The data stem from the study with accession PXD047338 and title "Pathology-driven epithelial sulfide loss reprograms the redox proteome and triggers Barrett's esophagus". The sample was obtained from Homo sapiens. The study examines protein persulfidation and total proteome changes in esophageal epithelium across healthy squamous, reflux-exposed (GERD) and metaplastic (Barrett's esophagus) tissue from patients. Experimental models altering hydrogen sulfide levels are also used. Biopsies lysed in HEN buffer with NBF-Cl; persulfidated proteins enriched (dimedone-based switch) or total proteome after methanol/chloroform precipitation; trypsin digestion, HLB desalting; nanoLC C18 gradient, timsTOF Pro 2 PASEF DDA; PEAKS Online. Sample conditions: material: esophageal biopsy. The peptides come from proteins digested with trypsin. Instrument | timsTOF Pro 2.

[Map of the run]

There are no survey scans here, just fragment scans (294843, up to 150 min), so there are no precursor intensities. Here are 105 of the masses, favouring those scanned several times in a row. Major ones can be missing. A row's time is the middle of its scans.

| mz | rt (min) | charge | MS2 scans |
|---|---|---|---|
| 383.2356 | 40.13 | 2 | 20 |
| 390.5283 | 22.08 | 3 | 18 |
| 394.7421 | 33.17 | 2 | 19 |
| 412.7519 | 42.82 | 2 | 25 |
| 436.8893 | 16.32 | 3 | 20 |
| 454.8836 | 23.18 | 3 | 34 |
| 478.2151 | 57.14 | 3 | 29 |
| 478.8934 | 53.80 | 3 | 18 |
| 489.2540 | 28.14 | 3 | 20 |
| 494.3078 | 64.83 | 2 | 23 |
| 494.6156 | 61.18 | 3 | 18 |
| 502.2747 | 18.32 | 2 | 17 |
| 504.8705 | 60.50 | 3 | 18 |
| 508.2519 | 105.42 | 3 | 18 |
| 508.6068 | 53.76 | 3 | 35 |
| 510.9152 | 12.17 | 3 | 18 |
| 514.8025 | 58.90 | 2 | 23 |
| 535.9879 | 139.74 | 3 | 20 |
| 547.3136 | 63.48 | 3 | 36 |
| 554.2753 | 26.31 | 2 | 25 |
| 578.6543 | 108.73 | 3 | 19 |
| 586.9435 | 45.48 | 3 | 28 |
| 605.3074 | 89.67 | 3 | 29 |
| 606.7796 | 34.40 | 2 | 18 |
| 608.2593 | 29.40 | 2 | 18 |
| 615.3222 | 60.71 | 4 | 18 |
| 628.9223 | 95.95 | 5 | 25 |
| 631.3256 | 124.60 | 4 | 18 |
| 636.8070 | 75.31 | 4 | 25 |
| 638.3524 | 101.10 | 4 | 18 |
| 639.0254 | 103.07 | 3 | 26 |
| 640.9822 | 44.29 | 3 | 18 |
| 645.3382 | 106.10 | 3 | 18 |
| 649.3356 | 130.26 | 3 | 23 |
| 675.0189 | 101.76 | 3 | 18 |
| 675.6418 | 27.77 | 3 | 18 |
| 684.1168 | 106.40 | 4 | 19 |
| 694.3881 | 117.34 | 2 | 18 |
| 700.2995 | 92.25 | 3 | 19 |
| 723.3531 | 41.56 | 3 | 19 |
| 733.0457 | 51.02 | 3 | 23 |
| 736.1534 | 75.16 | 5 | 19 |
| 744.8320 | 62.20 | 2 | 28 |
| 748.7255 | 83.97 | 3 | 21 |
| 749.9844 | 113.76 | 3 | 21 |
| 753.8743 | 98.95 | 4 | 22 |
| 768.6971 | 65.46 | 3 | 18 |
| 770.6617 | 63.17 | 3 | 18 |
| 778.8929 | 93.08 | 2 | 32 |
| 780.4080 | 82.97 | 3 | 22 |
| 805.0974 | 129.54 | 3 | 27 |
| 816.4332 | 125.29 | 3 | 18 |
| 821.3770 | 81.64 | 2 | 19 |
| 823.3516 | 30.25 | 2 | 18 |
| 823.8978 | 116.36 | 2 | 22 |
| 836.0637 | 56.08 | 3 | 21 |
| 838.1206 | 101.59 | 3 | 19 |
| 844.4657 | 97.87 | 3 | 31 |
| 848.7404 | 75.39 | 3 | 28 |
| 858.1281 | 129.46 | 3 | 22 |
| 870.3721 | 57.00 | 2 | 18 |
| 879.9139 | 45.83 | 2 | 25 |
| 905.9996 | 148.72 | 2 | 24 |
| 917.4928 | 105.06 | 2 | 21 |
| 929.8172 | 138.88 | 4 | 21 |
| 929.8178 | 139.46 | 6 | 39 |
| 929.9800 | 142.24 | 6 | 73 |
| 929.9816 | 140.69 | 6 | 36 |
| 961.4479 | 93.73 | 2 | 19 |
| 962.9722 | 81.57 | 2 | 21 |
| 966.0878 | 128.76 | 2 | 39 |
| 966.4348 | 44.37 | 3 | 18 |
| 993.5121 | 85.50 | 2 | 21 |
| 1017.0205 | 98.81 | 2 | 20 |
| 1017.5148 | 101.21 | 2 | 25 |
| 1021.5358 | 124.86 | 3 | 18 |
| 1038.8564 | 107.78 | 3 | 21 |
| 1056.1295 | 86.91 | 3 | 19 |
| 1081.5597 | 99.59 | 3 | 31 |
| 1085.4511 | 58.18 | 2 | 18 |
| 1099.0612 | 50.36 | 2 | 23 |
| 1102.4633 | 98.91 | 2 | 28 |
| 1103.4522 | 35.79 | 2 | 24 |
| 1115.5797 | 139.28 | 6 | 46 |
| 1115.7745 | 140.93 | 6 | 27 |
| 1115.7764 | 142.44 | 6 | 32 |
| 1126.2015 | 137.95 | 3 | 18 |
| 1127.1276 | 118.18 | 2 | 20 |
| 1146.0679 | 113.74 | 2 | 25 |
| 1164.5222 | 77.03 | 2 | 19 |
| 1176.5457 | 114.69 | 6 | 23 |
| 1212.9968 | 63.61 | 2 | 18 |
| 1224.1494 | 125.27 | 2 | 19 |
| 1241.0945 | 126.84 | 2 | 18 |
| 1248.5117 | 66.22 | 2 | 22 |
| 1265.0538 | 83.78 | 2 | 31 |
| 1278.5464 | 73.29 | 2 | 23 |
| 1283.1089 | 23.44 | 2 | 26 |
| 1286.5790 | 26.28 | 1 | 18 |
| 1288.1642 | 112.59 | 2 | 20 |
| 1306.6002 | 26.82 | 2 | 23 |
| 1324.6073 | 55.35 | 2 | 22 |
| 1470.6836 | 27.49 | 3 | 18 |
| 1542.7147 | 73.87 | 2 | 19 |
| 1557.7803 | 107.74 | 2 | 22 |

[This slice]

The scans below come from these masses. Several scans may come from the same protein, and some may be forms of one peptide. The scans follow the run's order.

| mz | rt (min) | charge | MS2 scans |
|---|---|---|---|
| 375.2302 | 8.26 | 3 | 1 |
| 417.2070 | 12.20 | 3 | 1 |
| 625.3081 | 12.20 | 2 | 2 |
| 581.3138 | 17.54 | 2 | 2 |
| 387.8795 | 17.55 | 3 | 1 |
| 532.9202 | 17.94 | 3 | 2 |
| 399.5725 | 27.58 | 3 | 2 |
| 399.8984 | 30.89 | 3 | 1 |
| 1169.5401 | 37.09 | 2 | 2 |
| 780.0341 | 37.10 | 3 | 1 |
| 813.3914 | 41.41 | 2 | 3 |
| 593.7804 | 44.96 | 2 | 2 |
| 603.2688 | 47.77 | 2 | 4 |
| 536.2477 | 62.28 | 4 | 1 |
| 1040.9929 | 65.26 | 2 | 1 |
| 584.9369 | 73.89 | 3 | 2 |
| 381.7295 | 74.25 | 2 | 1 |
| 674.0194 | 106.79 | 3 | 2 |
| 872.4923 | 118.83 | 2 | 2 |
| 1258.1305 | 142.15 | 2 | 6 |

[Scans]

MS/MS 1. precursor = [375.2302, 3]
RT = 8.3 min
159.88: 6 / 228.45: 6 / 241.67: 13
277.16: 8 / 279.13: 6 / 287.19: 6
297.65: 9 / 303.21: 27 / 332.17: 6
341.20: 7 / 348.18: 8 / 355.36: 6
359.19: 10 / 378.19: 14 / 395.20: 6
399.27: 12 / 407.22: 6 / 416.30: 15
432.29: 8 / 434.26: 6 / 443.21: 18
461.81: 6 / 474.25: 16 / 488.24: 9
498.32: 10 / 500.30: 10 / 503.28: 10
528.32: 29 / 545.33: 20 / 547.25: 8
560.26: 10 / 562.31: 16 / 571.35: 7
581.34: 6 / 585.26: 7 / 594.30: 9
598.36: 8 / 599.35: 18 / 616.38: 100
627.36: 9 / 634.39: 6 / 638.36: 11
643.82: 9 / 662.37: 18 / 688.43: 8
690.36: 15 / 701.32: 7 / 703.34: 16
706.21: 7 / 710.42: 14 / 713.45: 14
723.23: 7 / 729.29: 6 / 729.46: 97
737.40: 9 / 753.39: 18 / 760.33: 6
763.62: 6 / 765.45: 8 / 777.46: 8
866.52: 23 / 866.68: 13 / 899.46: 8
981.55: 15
Assignment: EKHLAEIKR
ID confidence: strong
Annotation: 303.21 y_2+; 395.20 b_3+; 399.27 y_3-NH3+; 416.30 y_3+; 545.33 y_4+; 598.36 y_5-H2O+; 599.35 y_5-NH3+; 616.38 y_5+; 690.36 b_6-H2O+; 729.46 y_6+; 866.52 y_7+

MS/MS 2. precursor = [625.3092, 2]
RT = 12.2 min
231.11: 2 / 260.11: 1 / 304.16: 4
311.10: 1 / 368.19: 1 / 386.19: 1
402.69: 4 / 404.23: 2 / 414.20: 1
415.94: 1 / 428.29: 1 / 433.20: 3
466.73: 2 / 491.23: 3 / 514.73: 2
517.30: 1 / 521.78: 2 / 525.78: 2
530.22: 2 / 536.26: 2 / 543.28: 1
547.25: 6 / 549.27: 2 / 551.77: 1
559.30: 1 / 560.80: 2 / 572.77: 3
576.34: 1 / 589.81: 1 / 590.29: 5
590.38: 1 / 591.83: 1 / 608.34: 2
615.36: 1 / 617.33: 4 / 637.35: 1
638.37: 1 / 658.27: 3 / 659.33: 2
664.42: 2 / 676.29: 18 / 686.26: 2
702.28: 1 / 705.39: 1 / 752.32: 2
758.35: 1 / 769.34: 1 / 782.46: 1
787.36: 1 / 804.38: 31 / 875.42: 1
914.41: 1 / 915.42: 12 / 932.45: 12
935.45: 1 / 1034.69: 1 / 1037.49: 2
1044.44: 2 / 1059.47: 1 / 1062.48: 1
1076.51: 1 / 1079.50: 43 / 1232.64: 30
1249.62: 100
Assignment: AVFQKENEER
ID confidence: very strong
Annotation: 304.16 y_2+; 402.69 y_6++; 404.23 FQK internal; 433.20 y_3+; 466.73 y_7++; 530.22 y_4-NH3+; 547.25 y_4+; 658.27 y_5-H2O+; 676.29 y_5+; 787.36 y_6-NH3+; 804.38 y_6+; 914.41 y_7-H2O+; 915.42 y_7-NH3+; 932.45 y_7+; 1062.48 y_8-NH3+; 1079.50 y_8+

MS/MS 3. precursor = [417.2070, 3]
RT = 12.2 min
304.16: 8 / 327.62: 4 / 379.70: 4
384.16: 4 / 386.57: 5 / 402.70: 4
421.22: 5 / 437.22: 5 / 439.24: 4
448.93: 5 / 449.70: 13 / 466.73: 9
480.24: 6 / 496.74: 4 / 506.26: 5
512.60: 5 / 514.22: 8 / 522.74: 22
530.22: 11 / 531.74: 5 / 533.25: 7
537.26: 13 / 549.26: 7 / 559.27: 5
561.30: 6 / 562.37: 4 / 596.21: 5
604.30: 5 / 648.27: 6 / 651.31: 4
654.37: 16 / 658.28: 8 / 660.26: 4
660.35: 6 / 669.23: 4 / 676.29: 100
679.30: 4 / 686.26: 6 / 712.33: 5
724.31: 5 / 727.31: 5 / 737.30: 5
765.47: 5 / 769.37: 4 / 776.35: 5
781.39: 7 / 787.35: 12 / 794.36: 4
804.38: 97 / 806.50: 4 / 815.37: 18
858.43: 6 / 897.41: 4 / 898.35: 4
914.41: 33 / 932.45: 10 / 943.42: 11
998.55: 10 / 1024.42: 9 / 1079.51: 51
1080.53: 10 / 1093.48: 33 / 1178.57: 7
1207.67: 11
The same neutral mass as scan 2, at another charge and at about the same time. Recurring here: scan 2's y_2+, y_5+, y_6+, y_6++, y_7+, y_7++ and y_8+.
Assignment: AVFQKENEER
ID confidence: very strong
Annotation: 304.16 y_2+; 402.70 y_6++; 466.73 y_7++; 530.22 y_4-NH3+; 531.74 y_8-NH3++; 658.28 y_5-H2O+; 676.29 y_5+; 787.35 y_6-NH3+; 804.38 y_6+; 914.41 y_7-H2O+; 932.45 y_7+; 1079.51 y_8+; 1178.57 y_9+

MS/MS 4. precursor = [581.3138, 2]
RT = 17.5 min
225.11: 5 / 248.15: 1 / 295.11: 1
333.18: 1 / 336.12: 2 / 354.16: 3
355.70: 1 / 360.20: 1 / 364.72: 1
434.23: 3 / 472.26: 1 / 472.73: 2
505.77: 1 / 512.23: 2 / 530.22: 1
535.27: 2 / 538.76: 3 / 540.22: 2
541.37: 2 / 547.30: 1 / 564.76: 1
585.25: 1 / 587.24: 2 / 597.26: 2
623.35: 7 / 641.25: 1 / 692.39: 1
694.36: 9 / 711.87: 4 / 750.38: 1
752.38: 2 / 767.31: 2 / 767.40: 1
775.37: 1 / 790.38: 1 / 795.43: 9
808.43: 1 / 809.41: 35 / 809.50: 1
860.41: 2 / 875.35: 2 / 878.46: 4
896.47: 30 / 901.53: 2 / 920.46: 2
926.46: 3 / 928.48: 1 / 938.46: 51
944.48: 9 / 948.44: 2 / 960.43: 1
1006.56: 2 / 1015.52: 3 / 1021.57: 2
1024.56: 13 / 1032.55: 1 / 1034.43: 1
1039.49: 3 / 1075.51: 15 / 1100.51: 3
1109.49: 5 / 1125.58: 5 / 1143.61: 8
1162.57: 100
Assignment: HKTTIFTDAK
ID confidence: very strong
Annotation: 248.15 b_2-H2O+; 333.18 y_3+; 355.70 b_6-H2O++; 434.23 y_4+; 795.43 y_7+; 878.46 y_8-H2O+; 896.47 y_8+; 926.46 b_8-H2O+; 944.48 b_8+; 1006.56 y_9-H2O+; 1015.52 b_9+; 1024.56 y_9+
Apparently also in the isolation window: SHEGETAYIR (2+, m/z 581.78): 623.35 y_5+; 641.25 b_6+; 809.41 y_7+; 875.35 b_8+; 938.46 y_8+; 1075.51 y_9+

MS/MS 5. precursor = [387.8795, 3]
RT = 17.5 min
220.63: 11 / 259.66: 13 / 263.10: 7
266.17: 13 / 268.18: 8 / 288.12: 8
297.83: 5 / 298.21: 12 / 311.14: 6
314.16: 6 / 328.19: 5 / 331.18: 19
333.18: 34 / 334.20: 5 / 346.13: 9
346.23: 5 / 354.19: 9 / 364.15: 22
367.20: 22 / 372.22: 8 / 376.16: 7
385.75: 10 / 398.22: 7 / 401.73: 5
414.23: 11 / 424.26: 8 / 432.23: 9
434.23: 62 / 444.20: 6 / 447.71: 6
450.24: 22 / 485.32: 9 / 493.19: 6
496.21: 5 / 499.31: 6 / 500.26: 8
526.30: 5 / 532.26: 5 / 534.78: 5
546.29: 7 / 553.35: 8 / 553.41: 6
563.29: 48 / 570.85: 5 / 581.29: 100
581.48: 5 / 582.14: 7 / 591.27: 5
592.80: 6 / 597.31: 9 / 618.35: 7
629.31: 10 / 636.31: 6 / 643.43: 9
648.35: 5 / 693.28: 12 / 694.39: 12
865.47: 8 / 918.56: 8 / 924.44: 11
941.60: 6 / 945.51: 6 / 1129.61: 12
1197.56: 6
Assignment: HKTTIFTDAK
ID confidence: strong
Annotation: 288.12 TDA internal; 333.18 y_3+; 364.15 FTD internal; 367.20 b_3+; 398.22 y_7++; 434.23 y_4+; 450.24 b_4-H2O+; 581.29 y_5+

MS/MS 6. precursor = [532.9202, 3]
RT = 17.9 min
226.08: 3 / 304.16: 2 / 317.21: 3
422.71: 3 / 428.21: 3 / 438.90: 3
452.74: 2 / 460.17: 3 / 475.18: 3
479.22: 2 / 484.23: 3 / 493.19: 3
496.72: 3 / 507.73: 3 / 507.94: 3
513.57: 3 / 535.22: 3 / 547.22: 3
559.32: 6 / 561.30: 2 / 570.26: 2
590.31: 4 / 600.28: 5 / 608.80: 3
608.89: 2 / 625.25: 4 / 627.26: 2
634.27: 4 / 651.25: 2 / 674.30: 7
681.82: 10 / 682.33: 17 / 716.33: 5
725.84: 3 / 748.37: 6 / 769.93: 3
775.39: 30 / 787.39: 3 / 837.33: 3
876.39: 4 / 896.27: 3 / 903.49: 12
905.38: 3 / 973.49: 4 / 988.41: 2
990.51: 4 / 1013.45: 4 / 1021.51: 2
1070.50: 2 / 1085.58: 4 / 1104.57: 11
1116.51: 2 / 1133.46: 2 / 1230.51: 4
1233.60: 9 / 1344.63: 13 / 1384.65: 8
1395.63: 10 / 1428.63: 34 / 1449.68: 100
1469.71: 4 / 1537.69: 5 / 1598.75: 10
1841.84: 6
Assignment: FSEENSKTDQNLGK
ID confidence: very strong
Annotation: 475.18 b_4-H2O+; 493.19 b_4+; 559.32 y_5+; 681.82 y_12++; 682.33 y_12++ 13C; 716.33 y_13-H2O++; 775.39 y_7+; 903.49 y_8+; 973.49 y_9-NH3+; 990.51 y_9+; 1233.60 y_11+; 1344.63 y_12-H2O+; 1449.68 y_13+

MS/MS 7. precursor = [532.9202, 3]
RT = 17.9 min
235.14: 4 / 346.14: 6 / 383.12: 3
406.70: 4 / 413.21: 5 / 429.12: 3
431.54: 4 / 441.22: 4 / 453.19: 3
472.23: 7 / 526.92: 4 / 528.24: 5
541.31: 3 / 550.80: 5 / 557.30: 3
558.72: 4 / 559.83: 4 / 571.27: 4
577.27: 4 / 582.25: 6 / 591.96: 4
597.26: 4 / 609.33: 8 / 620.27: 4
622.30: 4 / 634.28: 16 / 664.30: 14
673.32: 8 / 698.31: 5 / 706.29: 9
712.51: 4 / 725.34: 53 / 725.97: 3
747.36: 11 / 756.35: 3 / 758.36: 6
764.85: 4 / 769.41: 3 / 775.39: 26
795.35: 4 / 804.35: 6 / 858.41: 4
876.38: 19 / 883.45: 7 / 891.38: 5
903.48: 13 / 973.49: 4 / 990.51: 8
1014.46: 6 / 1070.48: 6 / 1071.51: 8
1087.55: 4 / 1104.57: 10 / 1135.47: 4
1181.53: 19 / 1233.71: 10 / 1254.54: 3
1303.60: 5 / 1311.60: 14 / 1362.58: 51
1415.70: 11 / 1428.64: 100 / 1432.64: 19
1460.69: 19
Same precursor as scan 6 and at about the same time. Recurring here: that scan's y_7+, y_8+ and y_9+.
Assignment: FSEENSKTDQNLGK
ID confidence: strong
Annotation: 346.14 b_3-H2O+; 413.21 QNLG internal; 526.92 prec-H2O+++; 673.32 y_12-NH3++; 725.34 y_13++; 758.36 y_7-NH3+; 775.39 y_7+; 804.35 b_7-H2O+; 903.48 y_8+; 973.49 y_9-NH3+; 990.51 y_9+; 1087.55 y_10-NH3+; 1104.57 y_10+; 1432.64 b_13-H2O+
Apparently also in the isolation window: AVTEQGHELSNEER (3+, m/z 533.58): 634.28 y_5+; 747.36 y_6+; 1070.48 y_9+; 1428.64 y_12+

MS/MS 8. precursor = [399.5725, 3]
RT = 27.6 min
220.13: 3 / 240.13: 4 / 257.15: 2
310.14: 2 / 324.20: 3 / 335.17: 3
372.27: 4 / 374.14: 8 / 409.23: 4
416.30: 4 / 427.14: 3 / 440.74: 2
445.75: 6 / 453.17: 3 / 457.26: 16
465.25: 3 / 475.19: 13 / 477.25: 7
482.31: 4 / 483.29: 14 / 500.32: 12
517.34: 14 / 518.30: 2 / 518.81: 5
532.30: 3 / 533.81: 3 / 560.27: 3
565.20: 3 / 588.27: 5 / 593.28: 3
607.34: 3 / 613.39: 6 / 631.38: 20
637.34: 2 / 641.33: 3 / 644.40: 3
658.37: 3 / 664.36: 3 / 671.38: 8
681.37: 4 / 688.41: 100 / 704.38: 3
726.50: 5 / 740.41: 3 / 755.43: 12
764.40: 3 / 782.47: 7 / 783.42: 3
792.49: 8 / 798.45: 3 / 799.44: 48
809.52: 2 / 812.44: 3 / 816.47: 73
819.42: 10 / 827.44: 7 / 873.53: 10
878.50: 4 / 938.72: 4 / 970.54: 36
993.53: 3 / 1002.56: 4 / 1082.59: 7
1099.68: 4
Assignment: ILGPQGNTIKR
ID confidence: very strong
Annotation: 416.30 y_3+; 457.26 y_8++; 500.32 y_4-NH3+; 517.34 y_4+; 631.38 y_5+; 671.38 y_6-NH3+; 688.41 y_6+; 798.45 y_7-H2O+; 799.44 y_7-NH3+; 816.47 y_7+; 970.54 y_9+

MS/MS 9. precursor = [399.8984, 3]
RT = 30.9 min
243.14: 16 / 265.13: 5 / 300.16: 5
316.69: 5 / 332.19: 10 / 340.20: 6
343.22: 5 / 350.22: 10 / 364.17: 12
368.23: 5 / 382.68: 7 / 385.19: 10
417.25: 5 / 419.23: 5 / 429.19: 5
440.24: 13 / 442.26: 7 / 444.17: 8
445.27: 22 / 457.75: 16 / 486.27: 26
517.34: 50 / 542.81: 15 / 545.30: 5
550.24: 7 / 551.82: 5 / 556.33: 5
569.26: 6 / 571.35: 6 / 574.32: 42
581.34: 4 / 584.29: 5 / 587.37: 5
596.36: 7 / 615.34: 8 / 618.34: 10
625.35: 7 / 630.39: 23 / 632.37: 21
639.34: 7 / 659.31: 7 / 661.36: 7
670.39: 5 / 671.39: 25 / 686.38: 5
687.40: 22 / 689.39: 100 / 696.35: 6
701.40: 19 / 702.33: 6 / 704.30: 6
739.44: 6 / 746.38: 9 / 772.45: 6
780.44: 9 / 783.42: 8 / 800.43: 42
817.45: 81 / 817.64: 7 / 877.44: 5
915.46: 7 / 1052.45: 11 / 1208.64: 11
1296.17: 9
Against scan 8, the neutral mass is about 0.98 Da heavier. Recurring here: that scan's y_4+. Shifted by that mass, divided by the ion's charge: scan 8's y_5+ to 632.37, y_6+ to 689.39, y_7+ to 817.45, y_8++ to 457.75.
Assignment: ILGPQGN[+0.9840]TIKR
ID confidence: very strong
Annotation: 316.69 y_5++; 457.75 y_8++; 486.27 y_9++; 517.34 y_4+; 542.81 y_10++; 615.34 y_5-NH3+; 632.37 y_5+; 671.39 y_6-H2O+; 689.39 y_6+; 800.43 y_7-NH3+; 817.45 y_7+

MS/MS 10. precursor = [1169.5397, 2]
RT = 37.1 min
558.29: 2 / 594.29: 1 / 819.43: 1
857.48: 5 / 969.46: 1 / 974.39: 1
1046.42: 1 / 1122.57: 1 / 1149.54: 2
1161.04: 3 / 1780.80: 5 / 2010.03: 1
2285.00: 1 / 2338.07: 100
Assignment: LSQQTPGQEGYQNQGQGFQSR
ID confidence: weak
Annotation: 558.29 b_5+; 594.29 y_5+; 969.46 b_9+; 1149.54 y_10+; 1161.04 prec-NH3++; 1780.80 y_16+; 2338.07 prec+

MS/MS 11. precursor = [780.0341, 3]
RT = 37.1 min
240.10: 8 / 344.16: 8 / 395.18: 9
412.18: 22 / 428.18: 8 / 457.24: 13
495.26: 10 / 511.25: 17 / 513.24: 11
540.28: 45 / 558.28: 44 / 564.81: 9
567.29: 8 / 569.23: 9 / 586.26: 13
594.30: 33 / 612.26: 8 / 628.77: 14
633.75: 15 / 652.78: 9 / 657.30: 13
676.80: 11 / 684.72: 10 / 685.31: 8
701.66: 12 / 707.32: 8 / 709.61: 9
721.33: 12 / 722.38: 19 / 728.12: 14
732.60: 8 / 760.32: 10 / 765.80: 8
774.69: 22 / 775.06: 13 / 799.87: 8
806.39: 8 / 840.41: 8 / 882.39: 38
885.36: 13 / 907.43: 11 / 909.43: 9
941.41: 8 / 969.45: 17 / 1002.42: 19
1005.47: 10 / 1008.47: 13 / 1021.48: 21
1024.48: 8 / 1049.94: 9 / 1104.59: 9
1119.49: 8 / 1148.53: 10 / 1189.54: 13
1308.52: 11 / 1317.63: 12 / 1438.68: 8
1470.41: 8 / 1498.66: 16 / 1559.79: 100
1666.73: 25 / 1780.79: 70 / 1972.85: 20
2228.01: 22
Assignment: LSQQTPGQEGYQNQGQGFQSR
ID confidence: strong
Annotation: 412.18 PGQE internal; 428.18 QNQG internal; 457.24 b_4+; 511.25 y_9++; 540.28 b_5-H2O+; 558.28 b_5+; 594.30 y_5+; 676.80 y_12-NH3++; 685.31 y_12++; 840.41 b_8+; 882.39 y_16-NH3++; 907.43 y_8+; 941.41 y_17++; 969.45 b_9+; 1005.47 y_18++; 1008.47 b_10-H2O+; 1021.48 y_9+; 1189.54 b_11+; 1317.63 b_12+; 1498.66 y_13+; 1666.73 y_15-NH3+; 1780.79 y_16+

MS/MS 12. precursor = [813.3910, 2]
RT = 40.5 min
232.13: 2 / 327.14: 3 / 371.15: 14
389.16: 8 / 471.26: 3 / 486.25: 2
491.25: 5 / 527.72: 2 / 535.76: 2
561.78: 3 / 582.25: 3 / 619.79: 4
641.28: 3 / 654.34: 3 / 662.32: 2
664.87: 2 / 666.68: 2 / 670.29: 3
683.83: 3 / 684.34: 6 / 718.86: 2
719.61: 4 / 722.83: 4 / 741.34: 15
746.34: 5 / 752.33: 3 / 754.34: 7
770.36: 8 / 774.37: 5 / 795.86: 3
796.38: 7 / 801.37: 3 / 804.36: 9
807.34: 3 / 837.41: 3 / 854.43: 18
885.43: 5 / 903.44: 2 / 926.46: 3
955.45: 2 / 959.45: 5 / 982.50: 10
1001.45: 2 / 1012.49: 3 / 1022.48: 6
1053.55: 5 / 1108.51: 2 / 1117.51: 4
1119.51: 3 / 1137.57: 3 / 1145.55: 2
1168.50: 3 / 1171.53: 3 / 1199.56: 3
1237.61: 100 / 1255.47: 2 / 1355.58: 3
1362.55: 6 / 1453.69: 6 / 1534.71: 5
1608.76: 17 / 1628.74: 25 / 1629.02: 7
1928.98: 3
Assignment: TASEPSAQLSYASTGR
ID confidence: very strong
Annotation: 371.15 b_4-H2O+; 389.16 b_4+; 491.25 y_5+; 561.78 y_11-H2O++; 683.83 y_13++; 741.34 y_7+; 754.34 b_8-H2O+; 837.41 y_8-NH3+; 854.43 y_8+; 885.43 b_9+; 955.45 b_10-NH3+; 982.50 y_9+; 1053.55 y_10+; 1117.51 b_11-H2O+; 1237.61 y_12+; 1453.69 y_14+

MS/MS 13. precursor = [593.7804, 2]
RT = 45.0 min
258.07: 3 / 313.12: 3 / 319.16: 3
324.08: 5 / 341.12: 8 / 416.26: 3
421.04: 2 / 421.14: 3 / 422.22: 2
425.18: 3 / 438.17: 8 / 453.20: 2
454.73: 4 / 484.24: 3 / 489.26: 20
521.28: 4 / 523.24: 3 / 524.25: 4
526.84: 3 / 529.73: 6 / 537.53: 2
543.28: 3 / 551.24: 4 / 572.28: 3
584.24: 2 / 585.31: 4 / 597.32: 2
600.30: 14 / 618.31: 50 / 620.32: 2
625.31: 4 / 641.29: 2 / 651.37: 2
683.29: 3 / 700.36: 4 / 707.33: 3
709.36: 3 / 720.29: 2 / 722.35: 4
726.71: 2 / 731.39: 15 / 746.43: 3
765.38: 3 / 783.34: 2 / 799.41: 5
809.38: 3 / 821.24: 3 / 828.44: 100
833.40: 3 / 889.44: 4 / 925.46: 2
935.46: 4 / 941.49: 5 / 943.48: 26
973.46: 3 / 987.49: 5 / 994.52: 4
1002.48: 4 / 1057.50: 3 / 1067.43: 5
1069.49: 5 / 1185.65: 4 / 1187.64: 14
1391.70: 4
Assignment: ENDPIEGLDGK
ID confidence: very strong
Annotation: 319.16 y_3+; 438.17 b_4-H2O+; 489.26 y_5+; 551.24 b_5-H2O+; 600.30 y_6-H2O+; 618.31 y_6+; 625.31 PIEGLD internal; 731.39 y_7+; 828.44 y_8+; 925.46 y_9-H2O+; 943.48 y_9+; 1057.50 y_10+

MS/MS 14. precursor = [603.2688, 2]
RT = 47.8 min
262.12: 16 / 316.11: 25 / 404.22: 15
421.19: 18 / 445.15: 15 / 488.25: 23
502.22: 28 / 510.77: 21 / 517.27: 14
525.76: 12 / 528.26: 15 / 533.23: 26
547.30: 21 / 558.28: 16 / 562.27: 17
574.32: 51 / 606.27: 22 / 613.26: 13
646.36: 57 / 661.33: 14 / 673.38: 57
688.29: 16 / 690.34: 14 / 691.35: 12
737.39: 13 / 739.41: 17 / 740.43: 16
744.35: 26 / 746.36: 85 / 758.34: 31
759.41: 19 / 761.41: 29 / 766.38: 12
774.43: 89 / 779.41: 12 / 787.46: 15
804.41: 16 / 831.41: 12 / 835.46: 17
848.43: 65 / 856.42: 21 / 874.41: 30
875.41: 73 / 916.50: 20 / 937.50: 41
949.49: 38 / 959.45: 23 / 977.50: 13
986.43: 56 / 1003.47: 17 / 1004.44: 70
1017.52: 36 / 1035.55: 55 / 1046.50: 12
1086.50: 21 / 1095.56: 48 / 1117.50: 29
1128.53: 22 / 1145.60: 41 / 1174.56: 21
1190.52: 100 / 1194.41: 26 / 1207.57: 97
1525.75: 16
Assignment: no peptide assigned

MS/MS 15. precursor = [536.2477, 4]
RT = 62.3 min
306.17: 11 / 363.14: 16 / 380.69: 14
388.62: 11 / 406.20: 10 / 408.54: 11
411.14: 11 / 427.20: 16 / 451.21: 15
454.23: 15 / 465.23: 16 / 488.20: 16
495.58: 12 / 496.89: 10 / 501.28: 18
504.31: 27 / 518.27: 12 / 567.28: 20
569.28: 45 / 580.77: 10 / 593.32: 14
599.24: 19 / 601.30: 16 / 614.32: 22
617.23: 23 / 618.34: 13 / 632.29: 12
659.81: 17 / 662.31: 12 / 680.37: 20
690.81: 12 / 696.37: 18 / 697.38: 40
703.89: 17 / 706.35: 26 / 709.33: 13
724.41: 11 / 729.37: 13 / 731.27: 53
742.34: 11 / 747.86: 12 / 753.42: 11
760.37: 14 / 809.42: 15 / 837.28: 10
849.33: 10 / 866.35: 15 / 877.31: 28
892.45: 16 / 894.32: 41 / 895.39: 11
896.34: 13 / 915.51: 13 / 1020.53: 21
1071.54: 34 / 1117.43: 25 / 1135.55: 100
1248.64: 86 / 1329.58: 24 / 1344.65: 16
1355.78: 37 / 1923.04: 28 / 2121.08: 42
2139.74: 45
Assignment: KDDEENYLDLFSHKNM[+15.9949]K
ID confidence: very strong
Annotation: 380.69 y_6++; 454.23 y_7++; 488.20 b_4+; 617.23 b_5+; 696.37 y_6-CH4SO+; 706.35 y_11++; 731.27 b_6+; 760.37 y_6+; 877.31 b_7-NH3+; 1020.53 y_8+; 1135.55 y_9+; 1248.64 y_10+

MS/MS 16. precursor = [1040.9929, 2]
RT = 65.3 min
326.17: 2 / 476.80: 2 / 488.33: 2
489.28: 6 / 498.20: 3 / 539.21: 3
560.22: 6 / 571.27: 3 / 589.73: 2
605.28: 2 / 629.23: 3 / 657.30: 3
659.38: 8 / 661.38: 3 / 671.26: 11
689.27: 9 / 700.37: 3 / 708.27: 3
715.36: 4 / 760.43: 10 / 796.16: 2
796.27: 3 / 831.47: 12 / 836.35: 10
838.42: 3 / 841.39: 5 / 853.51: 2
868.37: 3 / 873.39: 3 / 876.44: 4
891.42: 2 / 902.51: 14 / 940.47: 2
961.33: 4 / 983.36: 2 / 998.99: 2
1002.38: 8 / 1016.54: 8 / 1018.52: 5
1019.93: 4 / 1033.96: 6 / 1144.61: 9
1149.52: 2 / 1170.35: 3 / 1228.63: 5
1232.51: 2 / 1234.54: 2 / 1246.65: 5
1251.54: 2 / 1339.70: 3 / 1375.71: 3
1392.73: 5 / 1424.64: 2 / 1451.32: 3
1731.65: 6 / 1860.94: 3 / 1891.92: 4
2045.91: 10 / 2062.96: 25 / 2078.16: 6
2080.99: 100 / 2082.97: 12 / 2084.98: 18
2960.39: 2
Assignment: DSQQTEFTQNAATGLNISR
ID confidence: very strong
Annotation: 489.28 y_4+; 560.22 b_5+; 659.38 y_6+; 671.26 b_6-H2O+; 689.27 b_6+; 760.43 y_7+; 831.47 y_8+; 836.35 b_7+; 902.51 y_9+; 1016.54 y_10+; 1144.61 y_11+; 1228.63 y_12-NH3+; 1232.51 b_11-H2O+; 1375.71 y_13-NH3+; 1392.73 y_13+; 1860.94 y_17-H2O+; 2080.99 prec+

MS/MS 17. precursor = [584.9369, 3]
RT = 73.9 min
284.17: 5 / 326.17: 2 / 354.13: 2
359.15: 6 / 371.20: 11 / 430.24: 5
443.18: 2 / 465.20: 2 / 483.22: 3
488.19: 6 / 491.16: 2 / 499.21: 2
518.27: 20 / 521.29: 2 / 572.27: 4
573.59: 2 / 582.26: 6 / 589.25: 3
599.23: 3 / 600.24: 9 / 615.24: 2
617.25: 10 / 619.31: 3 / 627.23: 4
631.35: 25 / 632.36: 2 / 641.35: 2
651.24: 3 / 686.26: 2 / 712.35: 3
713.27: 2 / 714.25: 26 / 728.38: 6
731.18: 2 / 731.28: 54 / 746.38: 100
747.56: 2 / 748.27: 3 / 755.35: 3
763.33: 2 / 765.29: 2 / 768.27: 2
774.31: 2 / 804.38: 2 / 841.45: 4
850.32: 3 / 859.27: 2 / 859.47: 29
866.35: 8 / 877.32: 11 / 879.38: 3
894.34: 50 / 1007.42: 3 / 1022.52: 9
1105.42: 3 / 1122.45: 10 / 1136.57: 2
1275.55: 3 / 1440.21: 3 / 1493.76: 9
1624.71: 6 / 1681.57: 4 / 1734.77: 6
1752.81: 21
Relative to scan 15, this peptide measures about 389.17 Da lighter. Recurring here: scan 15's b_4+ and b_6+. Shifted by that mass: scan 15's y_8+ to 631.35 (y_5+ here), y_9+ to 746.38 (y_6+ here), y_10+ to 859.47 (y_7+ here).
Assignment: KDDEENYLDLFSHK
ID confidence: very strong
Annotation: 284.17 y_2+; 359.15 b_3+; 430.24 y_7++; 488.19 b_4+; 518.27 y_4+; 599.23 b_5-H2O+; 617.25 b_5+; 631.35 y_5+; 713.27 b_6-H2O+; 714.25 b_6-NH3+; 728.38 y_6-H2O+; 731.28 b_6+; 746.38 y_6+; 755.35 y_12++; 841.45 y_7-H2O+; 859.47 y_7+; 866.35 a_7+; 877.32 b_7-NH3+; 894.34 b_7+; 1007.42 b_8+; 1022.52 y_8+; 1105.42 b_9-NH3+; 1122.45 b_9+; 1136.57 y_9+; 1624.71 y_13+; 1752.81 prec+

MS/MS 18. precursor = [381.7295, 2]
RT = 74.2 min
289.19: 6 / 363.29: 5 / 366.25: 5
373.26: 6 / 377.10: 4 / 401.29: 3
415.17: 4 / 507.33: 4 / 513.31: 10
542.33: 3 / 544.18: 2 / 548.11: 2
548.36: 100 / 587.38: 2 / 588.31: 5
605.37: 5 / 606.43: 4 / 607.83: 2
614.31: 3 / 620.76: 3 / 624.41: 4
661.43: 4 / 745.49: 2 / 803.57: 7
Assignment: GLFGVAAK
ID confidence: very weak
Annotation: 289.19 y_3+

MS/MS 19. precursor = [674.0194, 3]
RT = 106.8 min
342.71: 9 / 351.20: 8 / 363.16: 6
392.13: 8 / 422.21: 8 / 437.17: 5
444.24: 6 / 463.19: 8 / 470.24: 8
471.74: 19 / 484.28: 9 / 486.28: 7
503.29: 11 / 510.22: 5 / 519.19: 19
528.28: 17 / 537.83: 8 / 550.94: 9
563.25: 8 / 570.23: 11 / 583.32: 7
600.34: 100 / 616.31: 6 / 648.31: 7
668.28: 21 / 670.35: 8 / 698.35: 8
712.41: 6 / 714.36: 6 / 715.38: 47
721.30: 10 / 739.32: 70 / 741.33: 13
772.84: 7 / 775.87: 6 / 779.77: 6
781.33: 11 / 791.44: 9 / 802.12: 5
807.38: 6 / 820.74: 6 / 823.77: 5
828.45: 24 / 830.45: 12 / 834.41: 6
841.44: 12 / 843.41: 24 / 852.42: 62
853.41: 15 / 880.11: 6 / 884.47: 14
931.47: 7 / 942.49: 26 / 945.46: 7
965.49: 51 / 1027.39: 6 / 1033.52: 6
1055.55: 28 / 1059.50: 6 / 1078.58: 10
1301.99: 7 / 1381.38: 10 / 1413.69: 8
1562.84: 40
Assignment: MLNVTLQGPTLNGTFAQSK
ID confidence: weak
Annotation: 834.41 y_8-H2O+; 852.42 y_8+; 965.49 y_9+; 1055.55 b_10+; 1562.84 y_15+

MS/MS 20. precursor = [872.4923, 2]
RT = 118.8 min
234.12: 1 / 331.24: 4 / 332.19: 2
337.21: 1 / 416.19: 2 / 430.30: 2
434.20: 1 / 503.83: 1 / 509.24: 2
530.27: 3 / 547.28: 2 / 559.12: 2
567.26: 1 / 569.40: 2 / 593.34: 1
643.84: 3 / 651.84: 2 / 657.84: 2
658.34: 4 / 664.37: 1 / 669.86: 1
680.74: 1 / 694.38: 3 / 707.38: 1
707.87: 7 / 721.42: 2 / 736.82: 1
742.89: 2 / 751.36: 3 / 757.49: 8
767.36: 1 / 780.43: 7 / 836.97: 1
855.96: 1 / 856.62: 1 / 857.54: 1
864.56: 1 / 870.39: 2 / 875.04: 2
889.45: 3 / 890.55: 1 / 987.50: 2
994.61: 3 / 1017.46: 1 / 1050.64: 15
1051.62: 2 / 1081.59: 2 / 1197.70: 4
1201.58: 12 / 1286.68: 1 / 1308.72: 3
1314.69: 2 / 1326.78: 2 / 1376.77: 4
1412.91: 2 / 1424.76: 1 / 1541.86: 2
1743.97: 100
Assignment: ALFSQFGHVVDIVALK
ID confidence: very strong
Annotation: 331.24 y_3+; 430.30 y_4+; 530.27 b_5-NH3+; 547.28 b_5+; 657.84 b_12++; 707.38 b_13++; 742.89 b_14++; 751.36 b_7+; 757.49 y_7+; 780.43 y_14++; 836.97 y_15++; 987.50 b_9+; 1050.64 y_10+; 1197.70 y_11+; 1201.58 b_11+; 1286.68 a_12+; 1308.72 y_12-NH3+; 1314.69 b_12+; 1541.86 y_14-H2O+; 1743.97 prec+

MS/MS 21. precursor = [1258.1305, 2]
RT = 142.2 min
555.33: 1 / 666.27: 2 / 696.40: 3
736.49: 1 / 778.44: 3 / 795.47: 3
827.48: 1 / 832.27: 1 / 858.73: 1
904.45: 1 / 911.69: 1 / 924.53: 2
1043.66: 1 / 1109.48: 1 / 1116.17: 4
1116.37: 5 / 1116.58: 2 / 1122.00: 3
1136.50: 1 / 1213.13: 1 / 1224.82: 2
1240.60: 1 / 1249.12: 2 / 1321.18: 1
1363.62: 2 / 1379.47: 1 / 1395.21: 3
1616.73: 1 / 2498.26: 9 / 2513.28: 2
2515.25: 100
Assignment: VNINAALVEDIINLEEVNEEM[+15.9949]K
ID confidence: strong
Annotation: 666.27 y_5+; 696.40 b_7+; 778.44 b_8-NH3+; 795.47 b_8+; 924.53 b_9+; 1136.50 y_9+; 1249.12 prec-H2O++; 1363.62 y_11+

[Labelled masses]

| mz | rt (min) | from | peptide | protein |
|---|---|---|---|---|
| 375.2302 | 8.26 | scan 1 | EKHLAEIKR | TPD52 |
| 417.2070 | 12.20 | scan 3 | AVFQKENEER | SPINK5 |
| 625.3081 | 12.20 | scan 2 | AVFQKENEER | SPINK5 |
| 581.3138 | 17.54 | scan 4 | HKTTIFTDAK | ELOB |
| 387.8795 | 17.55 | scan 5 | HKTTIFTDAK | ELOB |
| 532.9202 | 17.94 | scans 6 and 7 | FSEENSKTDQNLGK | SPINK5 |
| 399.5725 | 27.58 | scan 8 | ILGPQGNTIKR | KHDRBS1 |
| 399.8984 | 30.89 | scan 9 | ILGPQGN[+0.9840]TIKR | KHDRBS1 |
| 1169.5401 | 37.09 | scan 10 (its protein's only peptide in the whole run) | LSQQTPGQEGYQNQGQGFQSR (uncertain) | RPTN, if the peptide is right (rests on one peptide) |
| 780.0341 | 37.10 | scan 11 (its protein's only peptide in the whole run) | LSQQTPGQEGYQNQGQGFQSR | RPTN (rests on one peptide) |
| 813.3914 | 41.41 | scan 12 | TASEPSAQLSYASTGR | EXOC4 |
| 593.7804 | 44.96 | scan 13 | ENDPIEGLDGK | SPINK5 |
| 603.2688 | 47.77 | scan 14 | unknown | - |
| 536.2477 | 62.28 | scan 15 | KDDEENYLDLFSHKNM[+15.9949]K | KHDRBS1 |
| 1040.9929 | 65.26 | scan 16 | DSQQTEFTQNAATGLNISR | N4BP1 |
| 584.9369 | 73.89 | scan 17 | KDDEENYLDLFSHK | KHDRBS1 |
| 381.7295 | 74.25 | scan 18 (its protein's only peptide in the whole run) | GLFGVAAK (only a guess) | PXDNL, if the peptide is right (rests on one peptide) |
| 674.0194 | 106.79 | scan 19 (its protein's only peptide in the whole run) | MLNVTLQGPTLNGTFAQSK (uncertain) | BDKRB2, if the peptide is right (rests on one peptide) |
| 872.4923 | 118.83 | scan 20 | ALFSQFGHVVDIVALK | SNRPB2 |
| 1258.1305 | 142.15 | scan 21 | VNINAALVEDIINLEEVNEEM[+15.9949]K | MRRF |

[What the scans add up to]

- Scans 2, 3, 6, 7 and 13: 3 peptides of Serine protease inhibitor Kazal-type 5 (SPINK5, Q9NQ38). These scans cover residues 269-282, 584-594 and 670-679 of its 1064 residues.
- Scans 8, 9, 15 and 17: 3 peptides of KH domain-containing, RNA-binding, signal transduction-associated protein 1 (KHDRBS1, Q07666). These scans cover residues 139-155 and 176-186 of its 443 residues.